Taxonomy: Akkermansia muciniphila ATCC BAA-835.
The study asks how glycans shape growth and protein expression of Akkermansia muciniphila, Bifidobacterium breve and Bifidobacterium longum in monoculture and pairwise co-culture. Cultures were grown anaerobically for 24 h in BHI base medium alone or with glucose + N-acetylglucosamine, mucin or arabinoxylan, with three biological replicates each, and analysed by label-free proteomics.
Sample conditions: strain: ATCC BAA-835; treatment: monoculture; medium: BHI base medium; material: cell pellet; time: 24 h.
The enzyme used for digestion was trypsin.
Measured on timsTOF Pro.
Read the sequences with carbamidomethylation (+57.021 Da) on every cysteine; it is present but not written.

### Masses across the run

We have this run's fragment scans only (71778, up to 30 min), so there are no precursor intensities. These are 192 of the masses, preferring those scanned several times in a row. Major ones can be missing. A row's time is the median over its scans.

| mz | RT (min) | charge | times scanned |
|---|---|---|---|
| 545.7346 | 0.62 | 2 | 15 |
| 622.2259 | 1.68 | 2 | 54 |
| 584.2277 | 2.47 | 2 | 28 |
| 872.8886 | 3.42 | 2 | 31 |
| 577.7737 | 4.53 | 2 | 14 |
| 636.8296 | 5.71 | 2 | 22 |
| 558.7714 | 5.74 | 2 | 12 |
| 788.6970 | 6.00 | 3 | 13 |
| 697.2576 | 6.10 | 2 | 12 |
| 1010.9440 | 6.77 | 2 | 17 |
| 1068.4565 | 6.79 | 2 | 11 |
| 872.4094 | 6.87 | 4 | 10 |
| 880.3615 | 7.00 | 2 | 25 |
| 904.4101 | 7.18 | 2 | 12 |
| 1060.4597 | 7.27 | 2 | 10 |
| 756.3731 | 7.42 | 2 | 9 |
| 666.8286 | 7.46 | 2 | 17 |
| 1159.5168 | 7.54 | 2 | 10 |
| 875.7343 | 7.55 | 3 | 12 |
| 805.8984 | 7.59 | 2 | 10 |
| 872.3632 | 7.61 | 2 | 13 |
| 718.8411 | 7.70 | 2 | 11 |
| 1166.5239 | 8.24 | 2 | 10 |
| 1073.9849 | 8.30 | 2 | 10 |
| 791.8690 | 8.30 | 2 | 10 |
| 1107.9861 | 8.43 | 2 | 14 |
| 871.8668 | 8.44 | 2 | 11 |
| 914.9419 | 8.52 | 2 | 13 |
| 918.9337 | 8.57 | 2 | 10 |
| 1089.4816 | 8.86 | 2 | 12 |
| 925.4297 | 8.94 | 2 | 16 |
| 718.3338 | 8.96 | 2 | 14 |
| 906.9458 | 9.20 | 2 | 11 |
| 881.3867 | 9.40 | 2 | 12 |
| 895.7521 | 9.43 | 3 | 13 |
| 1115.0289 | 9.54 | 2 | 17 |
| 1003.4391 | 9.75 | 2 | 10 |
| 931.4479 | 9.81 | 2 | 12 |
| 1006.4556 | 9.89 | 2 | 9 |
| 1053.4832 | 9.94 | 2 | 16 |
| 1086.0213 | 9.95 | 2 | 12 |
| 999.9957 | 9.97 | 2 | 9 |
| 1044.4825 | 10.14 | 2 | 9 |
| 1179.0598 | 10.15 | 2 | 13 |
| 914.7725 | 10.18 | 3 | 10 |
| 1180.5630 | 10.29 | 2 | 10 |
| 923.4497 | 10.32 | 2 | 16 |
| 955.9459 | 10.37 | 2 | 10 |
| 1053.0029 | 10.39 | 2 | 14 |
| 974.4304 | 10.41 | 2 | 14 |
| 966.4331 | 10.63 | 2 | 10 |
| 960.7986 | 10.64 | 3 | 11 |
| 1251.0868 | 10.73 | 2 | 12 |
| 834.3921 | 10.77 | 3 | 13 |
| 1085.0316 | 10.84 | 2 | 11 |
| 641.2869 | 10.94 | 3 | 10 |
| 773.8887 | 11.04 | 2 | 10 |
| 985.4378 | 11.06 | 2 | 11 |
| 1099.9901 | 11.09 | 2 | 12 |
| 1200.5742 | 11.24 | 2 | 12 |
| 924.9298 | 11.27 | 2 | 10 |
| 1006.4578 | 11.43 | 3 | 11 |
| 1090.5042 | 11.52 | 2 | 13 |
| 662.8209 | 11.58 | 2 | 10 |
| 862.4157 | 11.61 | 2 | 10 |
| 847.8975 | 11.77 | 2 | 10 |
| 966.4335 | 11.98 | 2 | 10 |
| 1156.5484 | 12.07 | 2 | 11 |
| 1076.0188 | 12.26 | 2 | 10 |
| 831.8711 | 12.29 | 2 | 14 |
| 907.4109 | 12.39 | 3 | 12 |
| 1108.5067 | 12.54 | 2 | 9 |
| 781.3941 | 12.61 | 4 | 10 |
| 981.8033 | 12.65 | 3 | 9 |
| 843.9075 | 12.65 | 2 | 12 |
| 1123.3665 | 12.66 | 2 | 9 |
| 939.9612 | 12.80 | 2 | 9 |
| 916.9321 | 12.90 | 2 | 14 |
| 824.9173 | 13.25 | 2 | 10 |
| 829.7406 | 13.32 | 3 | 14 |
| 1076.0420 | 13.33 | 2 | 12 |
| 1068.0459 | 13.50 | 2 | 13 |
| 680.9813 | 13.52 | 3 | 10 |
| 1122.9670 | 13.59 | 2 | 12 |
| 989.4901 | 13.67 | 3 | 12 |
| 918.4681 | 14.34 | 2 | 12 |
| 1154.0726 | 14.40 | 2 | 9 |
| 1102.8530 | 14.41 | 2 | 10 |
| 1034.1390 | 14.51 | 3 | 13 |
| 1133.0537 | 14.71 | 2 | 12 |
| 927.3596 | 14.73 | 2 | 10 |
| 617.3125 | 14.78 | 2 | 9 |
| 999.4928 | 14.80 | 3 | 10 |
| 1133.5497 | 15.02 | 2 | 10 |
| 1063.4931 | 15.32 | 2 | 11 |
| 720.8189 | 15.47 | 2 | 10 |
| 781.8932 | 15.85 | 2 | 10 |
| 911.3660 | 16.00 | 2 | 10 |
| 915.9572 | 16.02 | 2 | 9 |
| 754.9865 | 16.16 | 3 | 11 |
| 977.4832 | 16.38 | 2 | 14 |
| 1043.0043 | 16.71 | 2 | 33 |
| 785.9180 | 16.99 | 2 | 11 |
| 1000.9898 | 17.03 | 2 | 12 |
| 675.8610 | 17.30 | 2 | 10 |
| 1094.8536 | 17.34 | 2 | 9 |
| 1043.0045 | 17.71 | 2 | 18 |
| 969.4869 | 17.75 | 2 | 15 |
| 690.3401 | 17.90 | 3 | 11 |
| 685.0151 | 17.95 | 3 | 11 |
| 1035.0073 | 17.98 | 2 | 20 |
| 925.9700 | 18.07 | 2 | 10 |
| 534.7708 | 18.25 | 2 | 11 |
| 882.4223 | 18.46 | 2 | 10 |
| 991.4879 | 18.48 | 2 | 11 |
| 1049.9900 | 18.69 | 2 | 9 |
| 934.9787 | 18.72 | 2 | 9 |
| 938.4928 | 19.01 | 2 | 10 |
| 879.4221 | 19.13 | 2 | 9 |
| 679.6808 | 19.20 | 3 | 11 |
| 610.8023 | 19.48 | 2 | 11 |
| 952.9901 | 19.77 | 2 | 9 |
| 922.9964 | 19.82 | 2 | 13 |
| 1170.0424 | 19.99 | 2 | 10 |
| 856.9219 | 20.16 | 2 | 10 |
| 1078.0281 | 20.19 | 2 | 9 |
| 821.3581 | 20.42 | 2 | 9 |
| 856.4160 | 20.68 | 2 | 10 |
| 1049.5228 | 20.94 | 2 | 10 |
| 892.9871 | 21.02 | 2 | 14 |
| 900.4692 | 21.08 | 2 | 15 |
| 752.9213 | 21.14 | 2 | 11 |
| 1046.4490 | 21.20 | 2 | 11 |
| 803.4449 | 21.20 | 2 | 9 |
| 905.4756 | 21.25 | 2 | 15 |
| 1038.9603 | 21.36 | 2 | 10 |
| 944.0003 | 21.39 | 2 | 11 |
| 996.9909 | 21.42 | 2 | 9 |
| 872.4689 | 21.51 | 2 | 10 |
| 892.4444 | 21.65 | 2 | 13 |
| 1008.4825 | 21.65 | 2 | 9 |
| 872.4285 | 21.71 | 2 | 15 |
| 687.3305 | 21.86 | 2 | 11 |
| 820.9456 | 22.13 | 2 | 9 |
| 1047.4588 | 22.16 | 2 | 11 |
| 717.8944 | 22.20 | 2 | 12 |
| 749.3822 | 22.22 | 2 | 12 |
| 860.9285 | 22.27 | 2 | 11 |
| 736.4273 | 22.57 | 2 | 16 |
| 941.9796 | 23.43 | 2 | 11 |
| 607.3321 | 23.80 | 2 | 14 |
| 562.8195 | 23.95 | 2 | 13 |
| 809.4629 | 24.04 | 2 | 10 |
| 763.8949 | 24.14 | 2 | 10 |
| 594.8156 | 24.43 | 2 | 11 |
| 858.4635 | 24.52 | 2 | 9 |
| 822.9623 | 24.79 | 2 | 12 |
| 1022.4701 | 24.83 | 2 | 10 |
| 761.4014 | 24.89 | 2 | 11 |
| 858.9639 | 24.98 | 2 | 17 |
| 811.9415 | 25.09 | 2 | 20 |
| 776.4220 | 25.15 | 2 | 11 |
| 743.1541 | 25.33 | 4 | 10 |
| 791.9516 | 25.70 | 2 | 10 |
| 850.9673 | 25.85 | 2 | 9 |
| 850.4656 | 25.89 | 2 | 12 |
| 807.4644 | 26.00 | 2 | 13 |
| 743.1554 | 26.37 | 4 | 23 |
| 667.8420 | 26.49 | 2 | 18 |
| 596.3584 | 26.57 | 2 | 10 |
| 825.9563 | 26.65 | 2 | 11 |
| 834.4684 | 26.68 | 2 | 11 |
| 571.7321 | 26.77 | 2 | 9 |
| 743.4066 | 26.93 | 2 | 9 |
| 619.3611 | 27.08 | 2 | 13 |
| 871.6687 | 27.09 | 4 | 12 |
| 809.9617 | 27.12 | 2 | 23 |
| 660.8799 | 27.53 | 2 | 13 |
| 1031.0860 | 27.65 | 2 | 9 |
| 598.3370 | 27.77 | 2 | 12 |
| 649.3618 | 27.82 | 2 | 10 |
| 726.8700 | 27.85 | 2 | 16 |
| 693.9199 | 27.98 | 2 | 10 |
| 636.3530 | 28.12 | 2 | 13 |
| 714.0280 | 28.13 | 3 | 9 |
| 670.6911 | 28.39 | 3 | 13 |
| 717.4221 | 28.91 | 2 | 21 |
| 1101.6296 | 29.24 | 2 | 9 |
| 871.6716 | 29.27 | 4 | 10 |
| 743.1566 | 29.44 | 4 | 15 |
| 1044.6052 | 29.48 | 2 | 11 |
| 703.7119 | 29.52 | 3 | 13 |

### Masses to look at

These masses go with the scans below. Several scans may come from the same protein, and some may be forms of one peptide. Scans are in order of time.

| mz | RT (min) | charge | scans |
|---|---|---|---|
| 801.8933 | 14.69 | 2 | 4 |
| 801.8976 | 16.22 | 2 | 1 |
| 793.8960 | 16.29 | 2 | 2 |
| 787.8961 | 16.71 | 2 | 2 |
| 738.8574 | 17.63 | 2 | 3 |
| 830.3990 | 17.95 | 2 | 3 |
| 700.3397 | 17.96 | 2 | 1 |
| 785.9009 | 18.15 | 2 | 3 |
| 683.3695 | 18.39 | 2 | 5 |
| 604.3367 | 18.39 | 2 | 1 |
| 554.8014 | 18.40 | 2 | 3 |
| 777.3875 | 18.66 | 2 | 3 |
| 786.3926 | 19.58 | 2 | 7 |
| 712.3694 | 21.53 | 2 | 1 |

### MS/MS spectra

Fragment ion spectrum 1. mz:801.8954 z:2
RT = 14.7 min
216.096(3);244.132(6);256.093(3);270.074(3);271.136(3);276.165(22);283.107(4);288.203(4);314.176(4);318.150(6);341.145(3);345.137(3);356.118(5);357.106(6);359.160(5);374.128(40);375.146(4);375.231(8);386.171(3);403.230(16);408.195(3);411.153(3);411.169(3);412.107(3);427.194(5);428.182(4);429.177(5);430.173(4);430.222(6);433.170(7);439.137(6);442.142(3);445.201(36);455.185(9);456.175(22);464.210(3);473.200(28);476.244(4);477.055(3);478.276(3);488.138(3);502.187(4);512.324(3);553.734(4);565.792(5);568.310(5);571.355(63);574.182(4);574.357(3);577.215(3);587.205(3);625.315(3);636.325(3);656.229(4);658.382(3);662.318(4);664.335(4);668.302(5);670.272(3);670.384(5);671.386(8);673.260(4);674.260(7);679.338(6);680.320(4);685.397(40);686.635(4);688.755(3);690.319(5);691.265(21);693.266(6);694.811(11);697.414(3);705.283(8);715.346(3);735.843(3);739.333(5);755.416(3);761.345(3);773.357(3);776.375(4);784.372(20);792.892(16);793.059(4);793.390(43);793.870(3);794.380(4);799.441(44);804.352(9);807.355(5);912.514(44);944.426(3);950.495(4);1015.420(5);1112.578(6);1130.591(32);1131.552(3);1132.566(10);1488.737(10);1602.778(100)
Labelled peaks: 276.165 is y2, 356.118 is b4-H2O, 357.106 is b4-NH3, 374.128 is b4, 375.231 is y3, 433.170 is int. DVW[Dioxidation], 445.201 is a5, 455.185 is b5-H2O, 456.175 is b5-NH3, 473.200 is b5, 565.792 is y9^2, 571.355 is y5, 664.335 is y11-NH3^2, 673.260 is b6-H2O, 685.397 is y6, 691.265 is b6, 792.892 is parent-H2O^2, 793.390 is parent-NH3^2, 799.441 is y7, 804.352 is b7, 912.514 is y8, 1015.420 is b9-NH3, 1112.578 is y9-H2O, 1130.591 is y9, 1488.737 is y13, 1602.778 is parent
Top candidate: NGSDVW[Dioxidation]LNNPVVTR - 0.90

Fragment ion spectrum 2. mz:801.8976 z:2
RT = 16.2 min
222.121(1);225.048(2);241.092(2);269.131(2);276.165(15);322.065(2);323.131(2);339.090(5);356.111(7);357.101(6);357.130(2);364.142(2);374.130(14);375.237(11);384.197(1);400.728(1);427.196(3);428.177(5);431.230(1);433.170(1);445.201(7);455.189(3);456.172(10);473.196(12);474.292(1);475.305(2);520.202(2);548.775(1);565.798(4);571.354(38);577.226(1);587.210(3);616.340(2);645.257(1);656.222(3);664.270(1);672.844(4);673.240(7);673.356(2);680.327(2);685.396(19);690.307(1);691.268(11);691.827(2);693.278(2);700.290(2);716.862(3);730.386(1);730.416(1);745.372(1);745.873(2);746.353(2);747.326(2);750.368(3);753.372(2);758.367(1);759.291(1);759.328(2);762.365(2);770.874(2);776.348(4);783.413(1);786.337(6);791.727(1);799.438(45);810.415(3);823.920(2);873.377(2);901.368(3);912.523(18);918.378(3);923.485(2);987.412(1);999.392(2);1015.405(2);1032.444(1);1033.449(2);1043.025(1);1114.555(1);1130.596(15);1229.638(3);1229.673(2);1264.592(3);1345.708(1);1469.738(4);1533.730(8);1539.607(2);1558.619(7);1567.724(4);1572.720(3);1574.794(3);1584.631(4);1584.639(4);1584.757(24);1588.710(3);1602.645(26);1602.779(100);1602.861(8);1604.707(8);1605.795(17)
The same precursor as scan 1, but 2 min later. Shared peaks include that scan's y2, y3, y5, y6, y7, y8, y9 and y9^2.
Labelled peaks: 241.092 is b3-H2O, 276.165 is y2, 357.101 is b4-NH3, 374.130 is b4, 375.237 is y3, 431.230 is int. VW[Dioxidation]L, 433.170 is int. DVW[Dioxidation], 445.201 is a5, 455.189 is b5-H2O, 456.172 is b5-NH3, 473.196 is b5, 520.202 is int. SDVW[Dioxidation], 565.798 is y9^2, 571.354 is y5, 672.844 is y11^2, 685.396 is y6, 691.268 is b6, 786.337 is b7-H2O, 799.438 is y7, 901.368 is b8-NH3, 912.523 is y8, 918.378 is b8, 1015.405 is b9-NH3, 1032.444 is b9, 1130.596 is y9, 1229.673 is y10, 1602.779 is parent
Top candidate: NGSDVW[Dioxidation]LNNPVVTR - 0.90

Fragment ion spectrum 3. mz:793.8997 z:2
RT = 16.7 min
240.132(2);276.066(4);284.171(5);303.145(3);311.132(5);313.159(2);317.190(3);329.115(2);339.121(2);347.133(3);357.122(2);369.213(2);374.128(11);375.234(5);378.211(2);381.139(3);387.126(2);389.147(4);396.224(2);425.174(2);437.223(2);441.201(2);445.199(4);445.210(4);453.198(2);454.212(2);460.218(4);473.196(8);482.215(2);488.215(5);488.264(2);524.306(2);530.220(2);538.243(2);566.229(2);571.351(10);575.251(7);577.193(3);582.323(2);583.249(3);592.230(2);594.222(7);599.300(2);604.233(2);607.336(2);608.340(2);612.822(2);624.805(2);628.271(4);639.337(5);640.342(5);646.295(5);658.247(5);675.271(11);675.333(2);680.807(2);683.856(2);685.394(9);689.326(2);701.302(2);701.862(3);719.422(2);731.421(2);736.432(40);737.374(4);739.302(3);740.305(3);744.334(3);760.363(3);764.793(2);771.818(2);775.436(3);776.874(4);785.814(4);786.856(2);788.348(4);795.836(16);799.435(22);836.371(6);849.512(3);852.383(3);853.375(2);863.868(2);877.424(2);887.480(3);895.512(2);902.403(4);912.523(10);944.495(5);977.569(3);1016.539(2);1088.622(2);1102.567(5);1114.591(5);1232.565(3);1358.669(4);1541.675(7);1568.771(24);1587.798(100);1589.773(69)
Relative to scan 1, the neutral mass is about 15.99 Da lighter. Recurring here: scan 1's b4, b5, y3, y5, y6, y7 and y8. Moved by the same mass: that scan's b6 to 675.271, b7 to 788.348, y9 to 1114.591.
Labelled peaks: 374.128 is b4, 375.234 is y3, 445.199 is a5, 473.196 is b5, 571.351 is y5, 607.336 is y10^2, 658.247 is b6-NH3, 675.271 is b6, 685.394 is y6, 788.348 is b7, 799.435 is y7, 902.403 is b8, 912.523 is y8, 1114.591 is y9
Top candidate: NGSDVW[Oxidation]LNNPVVTR - 0.90

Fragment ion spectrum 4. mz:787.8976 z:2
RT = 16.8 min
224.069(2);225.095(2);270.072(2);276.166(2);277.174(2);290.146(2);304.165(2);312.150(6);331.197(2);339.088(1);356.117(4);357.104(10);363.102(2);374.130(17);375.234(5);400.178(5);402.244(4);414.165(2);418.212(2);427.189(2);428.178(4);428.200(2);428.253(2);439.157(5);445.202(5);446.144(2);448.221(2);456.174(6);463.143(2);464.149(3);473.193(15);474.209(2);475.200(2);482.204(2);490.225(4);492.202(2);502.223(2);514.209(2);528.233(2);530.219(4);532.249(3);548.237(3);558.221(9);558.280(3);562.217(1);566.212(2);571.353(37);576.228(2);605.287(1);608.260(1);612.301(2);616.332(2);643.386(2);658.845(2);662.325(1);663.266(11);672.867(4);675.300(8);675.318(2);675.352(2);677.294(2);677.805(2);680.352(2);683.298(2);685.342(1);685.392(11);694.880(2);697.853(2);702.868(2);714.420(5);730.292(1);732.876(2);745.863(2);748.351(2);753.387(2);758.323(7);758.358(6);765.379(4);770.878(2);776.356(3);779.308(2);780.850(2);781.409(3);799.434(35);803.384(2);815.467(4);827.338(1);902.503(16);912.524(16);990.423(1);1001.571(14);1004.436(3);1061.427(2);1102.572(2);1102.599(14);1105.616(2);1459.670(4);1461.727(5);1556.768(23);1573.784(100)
Against scan 3, this peptide measures about 12.00 Da lighter. Recurring here: scan 3's b4, b5, y3, y5, y6, y7 and y8. Shifted by that mass: scan 3's b6 to 663.266, b7 to 776.356, y9 to 1102.599.
Labelled peaks: 276.166 is y2, 356.117 is b4-H2O, 357.104 is b4-NH3, 374.130 is b4, 375.234 is y3, 445.202 is a5, 456.174 is b5-NH3, 473.193 is b5, 492.202 is int. SDVW[Trp->Kynurenin], 532.249 is int. W[Trp->Kynurenin]LNN, 571.353 is y5, 658.845 is y11^2, 663.266 is b6, 685.392 is y6, 758.358 is b7-H2O, 776.356 is b7, 799.434 is y7, 912.524 is y8, 1004.436 is b9, 1102.599 is y9
Top candidate: NGSDVW[Trp->Kynurenin]LNNPVVTR - 0.90

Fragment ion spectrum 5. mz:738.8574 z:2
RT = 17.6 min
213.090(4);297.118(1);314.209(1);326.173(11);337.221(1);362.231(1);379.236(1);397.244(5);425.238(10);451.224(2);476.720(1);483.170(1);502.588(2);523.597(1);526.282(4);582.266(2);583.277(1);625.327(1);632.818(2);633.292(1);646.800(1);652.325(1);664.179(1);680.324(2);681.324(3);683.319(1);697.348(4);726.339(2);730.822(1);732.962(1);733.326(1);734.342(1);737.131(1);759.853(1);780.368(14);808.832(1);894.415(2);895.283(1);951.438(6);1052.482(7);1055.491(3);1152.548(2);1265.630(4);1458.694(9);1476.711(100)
Labelled peaks: 213.090 is b2, 326.173 is b3, 397.244 is a4, 425.238 is b4, 451.224 is y3, 526.282 is b5, 582.266 is y4, 632.818 is y11^2, 680.324 is b7-NH3, 681.324 is y12-H2O^2, 683.319 is y5, 697.348 is b7, 780.368 is y6, 894.415 is y7, 951.438 is y8, 1052.482 is y9, 1476.711 is parent
Top candidate: PDLVTGNPTMFER - 0.99

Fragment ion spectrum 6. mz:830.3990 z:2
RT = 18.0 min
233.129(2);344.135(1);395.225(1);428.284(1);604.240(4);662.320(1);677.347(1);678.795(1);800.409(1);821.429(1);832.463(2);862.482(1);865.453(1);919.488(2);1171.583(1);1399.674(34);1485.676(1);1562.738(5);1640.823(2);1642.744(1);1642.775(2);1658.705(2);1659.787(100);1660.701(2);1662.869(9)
Labelled peaks: 233.129 is a2, 604.240 is b5, 862.482 is y7, 919.488 is y8, 1171.583 is y10, 1399.674 is y12, 1485.676 is b13, 1562.738 is y13, 1659.787 is parent
Top candidate: PYPMDHGAIEIFNR - 0.99

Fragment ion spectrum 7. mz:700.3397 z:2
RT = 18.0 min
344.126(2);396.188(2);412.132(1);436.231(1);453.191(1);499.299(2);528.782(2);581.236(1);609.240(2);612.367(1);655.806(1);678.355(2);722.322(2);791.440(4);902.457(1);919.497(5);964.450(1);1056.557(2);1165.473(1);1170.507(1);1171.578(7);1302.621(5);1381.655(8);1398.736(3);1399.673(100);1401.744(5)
Relative to scan 6, this peptide measures about 260.12 Da lighter. Shared peaks include scan 6's y8 and y10. Moved by the same mass: scan 6's b5 to 344.126 (b3 here), y13 to 1302.621 (y11 here).
Labelled peaks: 344.126 is b3, 436.231 is y3, 528.782 is y9^2, 609.240 is b6, 678.355 is y5, 722.322 is b7, 791.440 is y6, 902.457 is y8-NH3, 919.497 is y8, 964.450 is b9, 1056.557 is y9, 1171.578 is y10, 1302.621 is y11, 1399.673 is parent
Top candidate: PMDHGAIEIFNR - 0.99

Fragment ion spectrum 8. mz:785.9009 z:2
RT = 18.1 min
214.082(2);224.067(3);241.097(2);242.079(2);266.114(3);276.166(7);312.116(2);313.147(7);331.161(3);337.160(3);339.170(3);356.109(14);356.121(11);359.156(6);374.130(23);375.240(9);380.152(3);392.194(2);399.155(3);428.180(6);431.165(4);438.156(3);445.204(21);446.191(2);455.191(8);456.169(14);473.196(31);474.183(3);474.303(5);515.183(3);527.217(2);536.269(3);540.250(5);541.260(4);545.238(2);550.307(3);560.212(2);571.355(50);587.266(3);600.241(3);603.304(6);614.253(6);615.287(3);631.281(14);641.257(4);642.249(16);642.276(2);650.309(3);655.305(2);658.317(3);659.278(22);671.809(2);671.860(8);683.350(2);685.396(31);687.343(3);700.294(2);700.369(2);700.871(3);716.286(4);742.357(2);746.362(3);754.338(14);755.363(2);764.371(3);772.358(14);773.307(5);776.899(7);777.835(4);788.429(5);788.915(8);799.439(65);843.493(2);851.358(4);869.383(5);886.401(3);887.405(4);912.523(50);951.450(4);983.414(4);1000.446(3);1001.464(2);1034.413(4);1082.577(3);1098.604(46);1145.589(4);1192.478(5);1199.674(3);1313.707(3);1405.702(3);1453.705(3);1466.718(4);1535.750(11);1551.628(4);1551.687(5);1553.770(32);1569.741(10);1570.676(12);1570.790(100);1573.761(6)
Against scan 4, the neutral mass is about 3.99 Da lighter. The peaks in common include scan 4's b4, b5, y2, y5, y6, y7 and y8. Shifted by that mass: scan 4's b6 to 659.278, b7 to 772.358, b9 to 1000.446, y9 to 1098.604.
Labelled peaks: 242.079 is b3-NH3, 276.166 is y2, 356.121 is b4-H2O, 359.156 is int. GSDV, 374.130 is b4, 445.204 is a5, 455.191 is b5-H2O, 456.169 is b5-NH3, 473.196 is b5, 474.303 is y4, 571.355 is y5, 631.281 is a6, 642.249 is b6-NH3, 659.278 is b6, 685.396 is y6, 700.369 is y12^2, 700.871 is y12^2 M+1, 772.358 is b7, 776.899 is parent-H2O^2, 799.439 is y7, 869.383 is b8-NH3, 886.401 is b8, 912.523 is y8, 983.414 is b9-NH3, 1000.446 is b9, 1098.604 is y9, 1570.790 is parent
Top candidate: NGSDVWLNNPVVTR - 0.99

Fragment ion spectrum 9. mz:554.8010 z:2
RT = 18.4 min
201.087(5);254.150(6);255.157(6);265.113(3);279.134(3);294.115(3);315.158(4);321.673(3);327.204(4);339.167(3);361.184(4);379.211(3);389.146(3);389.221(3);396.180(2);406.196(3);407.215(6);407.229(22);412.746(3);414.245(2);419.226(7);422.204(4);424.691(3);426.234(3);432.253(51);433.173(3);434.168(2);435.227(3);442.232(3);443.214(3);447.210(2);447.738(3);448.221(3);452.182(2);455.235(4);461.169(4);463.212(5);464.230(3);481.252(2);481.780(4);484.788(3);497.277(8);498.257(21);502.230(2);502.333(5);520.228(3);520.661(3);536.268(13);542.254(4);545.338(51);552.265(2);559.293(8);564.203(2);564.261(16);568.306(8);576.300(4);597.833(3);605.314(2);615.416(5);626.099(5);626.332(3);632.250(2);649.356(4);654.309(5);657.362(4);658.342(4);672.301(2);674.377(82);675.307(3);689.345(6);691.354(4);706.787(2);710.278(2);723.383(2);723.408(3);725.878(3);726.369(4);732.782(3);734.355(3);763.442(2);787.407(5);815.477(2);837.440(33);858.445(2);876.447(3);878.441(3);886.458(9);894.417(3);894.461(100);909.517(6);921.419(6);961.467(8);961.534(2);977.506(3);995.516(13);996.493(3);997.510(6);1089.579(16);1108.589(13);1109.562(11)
Labelled peaks: 254.150 is b3-H2O, 406.196 is int. YEL, 414.245 is y4-H2O, 419.226 is y7^2, 432.253 is y4, 447.738 is y8^2, 463.212 is int. GYEL, 498.257 is y9^2, 536.268 is a5, 545.338 is y5, 564.261 is b5, 674.377 is y6, 837.440 is y7, 876.447 is y8-H2O, 894.461 is y8, 977.506 is y9-H2O, 995.516 is y9, 1108.589 is parent
Top candidate: LTGYELGLSR - 0.99

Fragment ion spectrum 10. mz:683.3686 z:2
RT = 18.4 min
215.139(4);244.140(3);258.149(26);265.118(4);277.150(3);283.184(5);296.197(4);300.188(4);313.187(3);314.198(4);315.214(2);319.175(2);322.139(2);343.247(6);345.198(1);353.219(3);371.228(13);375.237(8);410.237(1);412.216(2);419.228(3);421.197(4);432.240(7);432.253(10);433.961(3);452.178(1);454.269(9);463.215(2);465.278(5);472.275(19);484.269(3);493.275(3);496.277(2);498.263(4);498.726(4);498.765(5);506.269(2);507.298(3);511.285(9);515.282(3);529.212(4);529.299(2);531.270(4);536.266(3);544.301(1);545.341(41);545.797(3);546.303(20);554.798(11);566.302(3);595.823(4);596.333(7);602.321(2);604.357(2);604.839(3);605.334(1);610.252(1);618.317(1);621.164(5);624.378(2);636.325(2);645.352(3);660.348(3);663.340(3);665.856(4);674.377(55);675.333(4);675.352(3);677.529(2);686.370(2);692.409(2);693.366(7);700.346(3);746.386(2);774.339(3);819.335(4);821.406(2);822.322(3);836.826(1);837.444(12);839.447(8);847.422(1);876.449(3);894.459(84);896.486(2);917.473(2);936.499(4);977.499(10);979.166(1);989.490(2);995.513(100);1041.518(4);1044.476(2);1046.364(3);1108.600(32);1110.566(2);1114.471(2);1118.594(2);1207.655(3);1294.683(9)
Relative to scan 9, this peptide measures about 257.14 Da heavier. The peaks in common include that scan's y4, y5, y6, y7, y7^2, y8, y9 and y9^2. Moved by the same mass: that scan's b5 to 821.406 (b8 here).
Labelled peaks: 215.139 is int. LT, 244.140 is y2-H2O, 258.149 is b3, 322.139 is int. TGY, 353.219 is b4-H2O, 371.228 is b4, 375.237 is y3, 419.228 is y7^2, 432.253 is y4, 454.269 is b5-H2O, 463.215 is int. GYEL, 472.275 is b5, 498.263 is y9^2, 511.285 is b6-H2O, 529.299 is b6, 545.341 is y5, 545.797 is y10-H2O^2, 554.798 is y10^2, 595.823 is y11-NH3^2, 674.377 is y6, 821.406 is b8, 837.444 is y7, 876.449 is y8-H2O, 894.459 is y8, 977.499 is y9-H2O, 995.513 is y9, 1108.600 is y10, 1207.655 is y11
Top candidate: SAVLTGYELGLSR - 0.99

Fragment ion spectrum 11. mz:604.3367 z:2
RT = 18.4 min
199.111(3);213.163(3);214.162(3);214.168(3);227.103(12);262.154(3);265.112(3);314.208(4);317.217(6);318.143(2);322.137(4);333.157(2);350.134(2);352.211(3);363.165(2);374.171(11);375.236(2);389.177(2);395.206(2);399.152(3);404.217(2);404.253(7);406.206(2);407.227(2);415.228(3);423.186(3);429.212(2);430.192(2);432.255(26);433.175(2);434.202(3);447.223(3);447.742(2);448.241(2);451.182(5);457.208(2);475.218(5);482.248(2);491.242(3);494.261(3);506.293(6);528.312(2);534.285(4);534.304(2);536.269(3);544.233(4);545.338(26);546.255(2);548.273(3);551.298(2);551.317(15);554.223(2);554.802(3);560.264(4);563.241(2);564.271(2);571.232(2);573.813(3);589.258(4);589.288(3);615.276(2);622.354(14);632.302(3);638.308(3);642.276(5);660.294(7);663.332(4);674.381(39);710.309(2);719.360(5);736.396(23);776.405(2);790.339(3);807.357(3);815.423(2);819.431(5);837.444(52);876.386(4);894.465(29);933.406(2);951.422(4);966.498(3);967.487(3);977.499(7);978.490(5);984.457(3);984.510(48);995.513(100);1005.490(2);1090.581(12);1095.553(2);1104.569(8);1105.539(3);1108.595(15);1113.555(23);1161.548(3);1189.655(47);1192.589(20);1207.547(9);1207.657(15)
Compared with scan 9, the neutral mass is about 99.07 Da heavier. Recurring here: scan 9's y4, y5, y6, y7, y8 and y9. Moved by the same mass: that scan's b5 to 663.332 (b6 here).
Labelled peaks: 262.154 is y2, 314.208 is b3, 322.137 is int. TGY, 350.134 is int. GYE, 375.236 is y3, 415.228 is y4-NH3, 432.255 is y4, 451.182 is int. TGYE, 506.293 is a5, 528.312 is y5-NH3, 534.285 is b5, 545.338 is y5, 554.802 is y10^2, 663.332 is b6, 674.381 is y6, 815.423 is b8-H2O, 819.431 is y7-H2O, 837.444 is y7, 894.465 is y8, 977.499 is y9-H2O, 978.490 is y9-NH3, 995.513 is y9, 1090.581 is y10-H2O, 1108.595 is y10, 1207.657 is parent
Top candidate: VLTGYELGLSR - 0.99

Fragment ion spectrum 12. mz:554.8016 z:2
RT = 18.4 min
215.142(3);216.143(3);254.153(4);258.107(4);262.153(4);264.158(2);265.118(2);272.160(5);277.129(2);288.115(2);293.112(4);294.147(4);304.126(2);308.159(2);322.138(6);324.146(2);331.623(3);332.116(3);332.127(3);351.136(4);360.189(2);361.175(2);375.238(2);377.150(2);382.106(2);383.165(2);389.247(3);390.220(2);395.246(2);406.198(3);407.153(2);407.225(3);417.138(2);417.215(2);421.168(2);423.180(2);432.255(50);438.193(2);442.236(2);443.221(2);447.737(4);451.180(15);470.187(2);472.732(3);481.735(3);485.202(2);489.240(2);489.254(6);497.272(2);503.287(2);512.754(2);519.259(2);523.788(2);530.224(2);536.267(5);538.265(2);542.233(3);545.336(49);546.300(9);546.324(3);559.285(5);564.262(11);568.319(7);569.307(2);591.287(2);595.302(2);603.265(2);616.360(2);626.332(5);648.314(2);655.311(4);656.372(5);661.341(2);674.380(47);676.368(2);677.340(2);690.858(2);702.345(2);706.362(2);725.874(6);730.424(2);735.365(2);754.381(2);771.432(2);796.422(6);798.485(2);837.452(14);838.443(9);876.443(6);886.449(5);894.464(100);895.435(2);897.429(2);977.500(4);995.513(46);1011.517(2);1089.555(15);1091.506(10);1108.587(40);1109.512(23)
Same precursor as scan 9 and at about the same time. The peaks in common include that scan's b5, y4, y5, y6, y7, y8, y8^2 and y9.
Labelled peaks: 215.142 is b2, 254.153 is b3-H2O, 262.153 is y2, 265.118 is int. YE-CO, 272.160 is b3, 293.112 is int. YE, 304.126 is int. TGY-H2O, 322.138 is int. TGY, 375.238 is y3, 406.198 is int. YEL, 417.215 is b4-H2O, 432.255 is y4, 447.737 is y8^2, 451.180 is int. TGYE, 489.254 is y9-H2O^2, 536.267 is a5, 545.336 is y5, 546.300 is parent-NH3^2, 564.262 is b5, 656.372 is y6-H2O, 674.380 is y6, 677.340 is b6, 837.452 is y7, 876.443 is y8-H2O, 894.464 is y8, 977.500 is y9-H2O, 995.513 is y9
Top candidate: LTGYELGLSR - 0.99

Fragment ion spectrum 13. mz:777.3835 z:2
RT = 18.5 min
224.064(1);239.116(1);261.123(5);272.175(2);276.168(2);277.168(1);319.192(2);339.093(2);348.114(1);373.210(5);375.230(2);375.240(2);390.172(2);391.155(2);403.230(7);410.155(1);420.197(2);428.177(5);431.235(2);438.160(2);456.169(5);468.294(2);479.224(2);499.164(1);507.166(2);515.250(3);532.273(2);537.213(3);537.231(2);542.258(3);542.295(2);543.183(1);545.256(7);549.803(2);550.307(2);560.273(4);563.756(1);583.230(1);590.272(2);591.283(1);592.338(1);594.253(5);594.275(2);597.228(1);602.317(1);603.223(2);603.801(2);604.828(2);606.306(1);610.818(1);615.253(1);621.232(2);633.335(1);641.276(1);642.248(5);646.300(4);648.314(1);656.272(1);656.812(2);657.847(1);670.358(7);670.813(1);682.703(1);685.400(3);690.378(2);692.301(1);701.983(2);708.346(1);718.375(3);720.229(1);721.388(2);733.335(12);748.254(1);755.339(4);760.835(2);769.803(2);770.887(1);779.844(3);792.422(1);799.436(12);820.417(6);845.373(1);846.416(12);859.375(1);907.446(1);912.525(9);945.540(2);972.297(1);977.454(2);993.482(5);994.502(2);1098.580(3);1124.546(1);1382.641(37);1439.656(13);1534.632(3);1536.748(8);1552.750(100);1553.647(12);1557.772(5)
Labelled peaks: 224.064 is b3-H2O, 276.168 is y2, 339.093 is b4-H2O, 375.230 is y3, 428.177 is a5, 438.160 is b5-H2O, 456.169 is b5, 549.803 is y9^2, 550.307 is y9^2 M+1, 642.248 is b6, 685.400 is y6, 755.339 is b7, 799.436 is y7, 912.525 is y8, 1098.580 is y9
Top candidate: N[Ammonia-loss]GSDVWLNNPVVTR - 0.40

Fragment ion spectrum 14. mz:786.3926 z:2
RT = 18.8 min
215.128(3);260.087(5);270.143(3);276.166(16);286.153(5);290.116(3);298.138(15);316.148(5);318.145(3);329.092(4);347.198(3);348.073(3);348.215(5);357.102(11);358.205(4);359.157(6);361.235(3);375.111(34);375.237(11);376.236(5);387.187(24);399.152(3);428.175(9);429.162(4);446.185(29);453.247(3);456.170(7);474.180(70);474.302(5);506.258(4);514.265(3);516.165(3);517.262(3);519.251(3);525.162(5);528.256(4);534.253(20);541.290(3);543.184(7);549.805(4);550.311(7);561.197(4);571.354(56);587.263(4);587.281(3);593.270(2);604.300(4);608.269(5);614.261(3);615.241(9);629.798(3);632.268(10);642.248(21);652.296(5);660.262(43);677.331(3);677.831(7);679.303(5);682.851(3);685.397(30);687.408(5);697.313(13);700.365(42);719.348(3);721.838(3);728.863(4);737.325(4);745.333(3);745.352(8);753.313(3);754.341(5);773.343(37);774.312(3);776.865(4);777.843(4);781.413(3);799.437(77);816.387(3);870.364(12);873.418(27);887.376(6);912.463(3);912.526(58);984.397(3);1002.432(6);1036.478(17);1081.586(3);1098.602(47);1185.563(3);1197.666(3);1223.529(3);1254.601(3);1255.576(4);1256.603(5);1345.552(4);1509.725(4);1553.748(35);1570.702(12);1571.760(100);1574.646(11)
Relative to scan 8, this peptide measures about 0.98 Da heavier. The peaks in common include scan 8's y2, y4, y5, y6, y7, y8, y9 and y12^2. Moved by the same mass: scan 8's b4 to 375.111, b5 to 474.180, b6 to 660.262, b7 to 773.343, b8 to 887.376.
Labelled peaks: 260.087 is b3, 276.166 is y2, 286.153 is int. VW, 357.102 is b4-H2O, 358.205 is y3-NH3, 359.157 is int. GSDV, 375.111 is b4, 375.237 is y3, 446.185 is a5, 456.170 is b5-H2O, 474.180 is b5, 474.302 is y4, 514.265 is int. DVWL, 528.256 is int. WLNN, 541.290 is y9-NH3^2, 549.805 is y9^2, 571.354 is y5, 632.268 is a6, 642.248 is b6-H2O, 660.262 is b6, 685.397 is y6, 700.365 is y12^2, 745.352 is a7, 773.343 is b7, 799.437 is y7, 870.364 is b8-NH3, 887.376 is b8, 912.526 is y8, 984.397 is b9-NH3, 1081.586 is y9-NH3, 1098.602 is y9, 1197.666 is y10
Top candidate: N[Deamidated]GSDVWLNNPVVTR - 0.99

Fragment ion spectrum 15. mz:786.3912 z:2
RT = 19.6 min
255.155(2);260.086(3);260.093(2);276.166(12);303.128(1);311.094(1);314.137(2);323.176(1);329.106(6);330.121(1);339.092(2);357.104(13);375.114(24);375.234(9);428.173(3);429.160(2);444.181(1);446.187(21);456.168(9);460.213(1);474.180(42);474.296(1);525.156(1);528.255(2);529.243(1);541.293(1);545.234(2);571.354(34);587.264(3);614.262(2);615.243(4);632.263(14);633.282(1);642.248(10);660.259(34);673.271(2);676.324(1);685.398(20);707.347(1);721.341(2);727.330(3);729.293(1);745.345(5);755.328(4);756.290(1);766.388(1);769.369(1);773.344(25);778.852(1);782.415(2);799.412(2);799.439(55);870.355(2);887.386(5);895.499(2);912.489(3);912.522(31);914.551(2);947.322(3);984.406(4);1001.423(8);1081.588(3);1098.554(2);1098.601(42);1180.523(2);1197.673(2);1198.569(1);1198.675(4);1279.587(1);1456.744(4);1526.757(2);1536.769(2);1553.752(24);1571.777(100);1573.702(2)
The same precursor as scan 14. The peaks in common include scan 14's y3, y4, y5, y6, y7, y8, y9 and y10.
Labelled peaks: 260.086 is b3, 276.166 is y2, 357.104 is b4-H2O, 375.114 is b4, 375.234 is y3, 446.187 is a5, 456.168 is b5-H2O, 474.180 is b5, 474.296 is y4, 528.255 is int. WLNN, 541.293 is y9-NH3^2, 571.354 is y5, 632.263 is a6, 642.248 is b6-H2O, 660.259 is b6, 685.398 is y6, 745.345 is a7, 755.328 is b7-H2O, 773.344 is b7, 782.415 is y7-NH3, 799.439 is y7, 870.355 is b8-NH3, 887.386 is b8, 895.499 is y8-NH3, 912.522 is y8, 984.406 is b9-NH3, 1001.423 is b9, 1098.601 is y9, 1180.523 is b11-NH3, 1197.673 is y10, 1279.587 is b12-NH3, 1456.744 is y13, 1571.777 is parent
Top candidate: N[Deamidated]GSDVWLNNPVVTR - 0.99

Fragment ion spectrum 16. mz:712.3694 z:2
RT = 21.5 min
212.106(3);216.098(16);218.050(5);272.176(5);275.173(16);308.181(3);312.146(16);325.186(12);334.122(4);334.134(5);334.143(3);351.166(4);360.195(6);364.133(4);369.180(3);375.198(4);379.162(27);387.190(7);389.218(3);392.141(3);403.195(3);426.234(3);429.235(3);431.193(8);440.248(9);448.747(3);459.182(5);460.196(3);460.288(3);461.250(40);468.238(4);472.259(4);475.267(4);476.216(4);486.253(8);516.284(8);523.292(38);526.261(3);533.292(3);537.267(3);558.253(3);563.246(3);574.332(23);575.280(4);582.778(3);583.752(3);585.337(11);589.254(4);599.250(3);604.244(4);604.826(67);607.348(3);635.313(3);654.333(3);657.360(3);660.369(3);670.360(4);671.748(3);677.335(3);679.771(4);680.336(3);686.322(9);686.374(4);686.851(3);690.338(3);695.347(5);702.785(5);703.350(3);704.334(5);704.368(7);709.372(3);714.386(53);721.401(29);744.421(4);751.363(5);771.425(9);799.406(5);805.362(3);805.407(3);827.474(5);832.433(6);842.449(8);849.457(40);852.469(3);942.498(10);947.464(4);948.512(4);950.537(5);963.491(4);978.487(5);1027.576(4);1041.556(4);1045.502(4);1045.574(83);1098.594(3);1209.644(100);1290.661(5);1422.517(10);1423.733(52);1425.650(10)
Labelled peaks: 216.098 is b2, 275.173 is y3, 325.186 is int. PVQ, 351.166 is a3, 379.162 is b3, 389.218 is int. QFI, 459.182 is b4-NH3, 461.250 is y4, 476.216 is b4, 523.292 is y9^2, 558.253 is b5-NH3, 574.332 is y5, 575.280 is b5, 585.337 is int. PVQFI, 604.826 is y10^2, 686.322 is b6-NH3, 703.350 is b6, 704.368 is y6-NH3, 721.401 is y6, 832.433 is y7-NH3, 849.457 is y7, 948.512 is y8, 963.491 is b8, 1045.574 is y9, 1423.733 is parent
Top candidate: TNYPVQFIWAGK - 0.99

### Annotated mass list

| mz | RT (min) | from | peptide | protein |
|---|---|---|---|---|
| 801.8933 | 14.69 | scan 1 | NGSDVW[Dioxidation]LNNPVVTR | Alpha-glucan phosphorylase (B2UMC9) |
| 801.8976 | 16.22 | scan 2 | NGSDVW[Dioxidation]LNNPVVTR | Alpha-glucan phosphorylase (B2UMC9) |
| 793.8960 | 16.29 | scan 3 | NGSDVW[Oxidation]LNNPVVTR | Alpha-glucan phosphorylase (B2UMC9) |
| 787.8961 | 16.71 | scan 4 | NGSDVW[Trp->Kynurenin]LNNPVVTR | Alpha-glucan phosphorylase (B2UMC9) |
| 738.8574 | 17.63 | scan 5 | PDLVTGNPTMFER | Alpha-glucan phosphorylase (B2UMC9) |
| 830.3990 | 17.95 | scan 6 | PYPMDHGAIEIFNR | Alpha-glucan phosphorylase (B2UMC9) |
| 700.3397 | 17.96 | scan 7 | PMDHGAIEIFNR | Alpha-glucan phosphorylase (B2UMC9) |
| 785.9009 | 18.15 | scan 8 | NGSDVWLNNPVVTR | Alpha-glucan phosphorylase (B2UMC9) |
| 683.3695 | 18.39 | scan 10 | SAVLTGYELGLSR | Alpha-glucan phosphorylase (B2UMC9) |
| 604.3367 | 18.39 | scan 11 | VLTGYELGLSR | Alpha-glucan phosphorylase (B2UMC9) |
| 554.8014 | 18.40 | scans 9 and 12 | LTGYELGLSR | Alpha-glucan phosphorylase (B2UMC9) |
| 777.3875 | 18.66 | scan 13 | N[Ammonia-loss]GSDVWLNNPVVTR (only a guess) | Alpha-glucan phosphorylase (B2UMC9), if the peptide is right |
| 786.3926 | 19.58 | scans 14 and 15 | N[Deamidated]GSDVWLNNPVVTR | Alpha-glucan phosphorylase (B2UMC9) |
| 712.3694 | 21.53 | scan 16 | TNYPVQFIWAGK | Alpha-glucan phosphorylase (B2UMC9) |

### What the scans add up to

- Scans 1, 2, 3, 4, 5, 6, 7, 8, 9, 10, 11, 12, 14, 15 and 16: 8 peptides of Alpha-glucan phosphorylase (Amuc_0235, B2UMC9). These scans cover residues 364-376, 381-406, 417-429 and 433-446 of its 554 residues. Scan 13 may belong here too.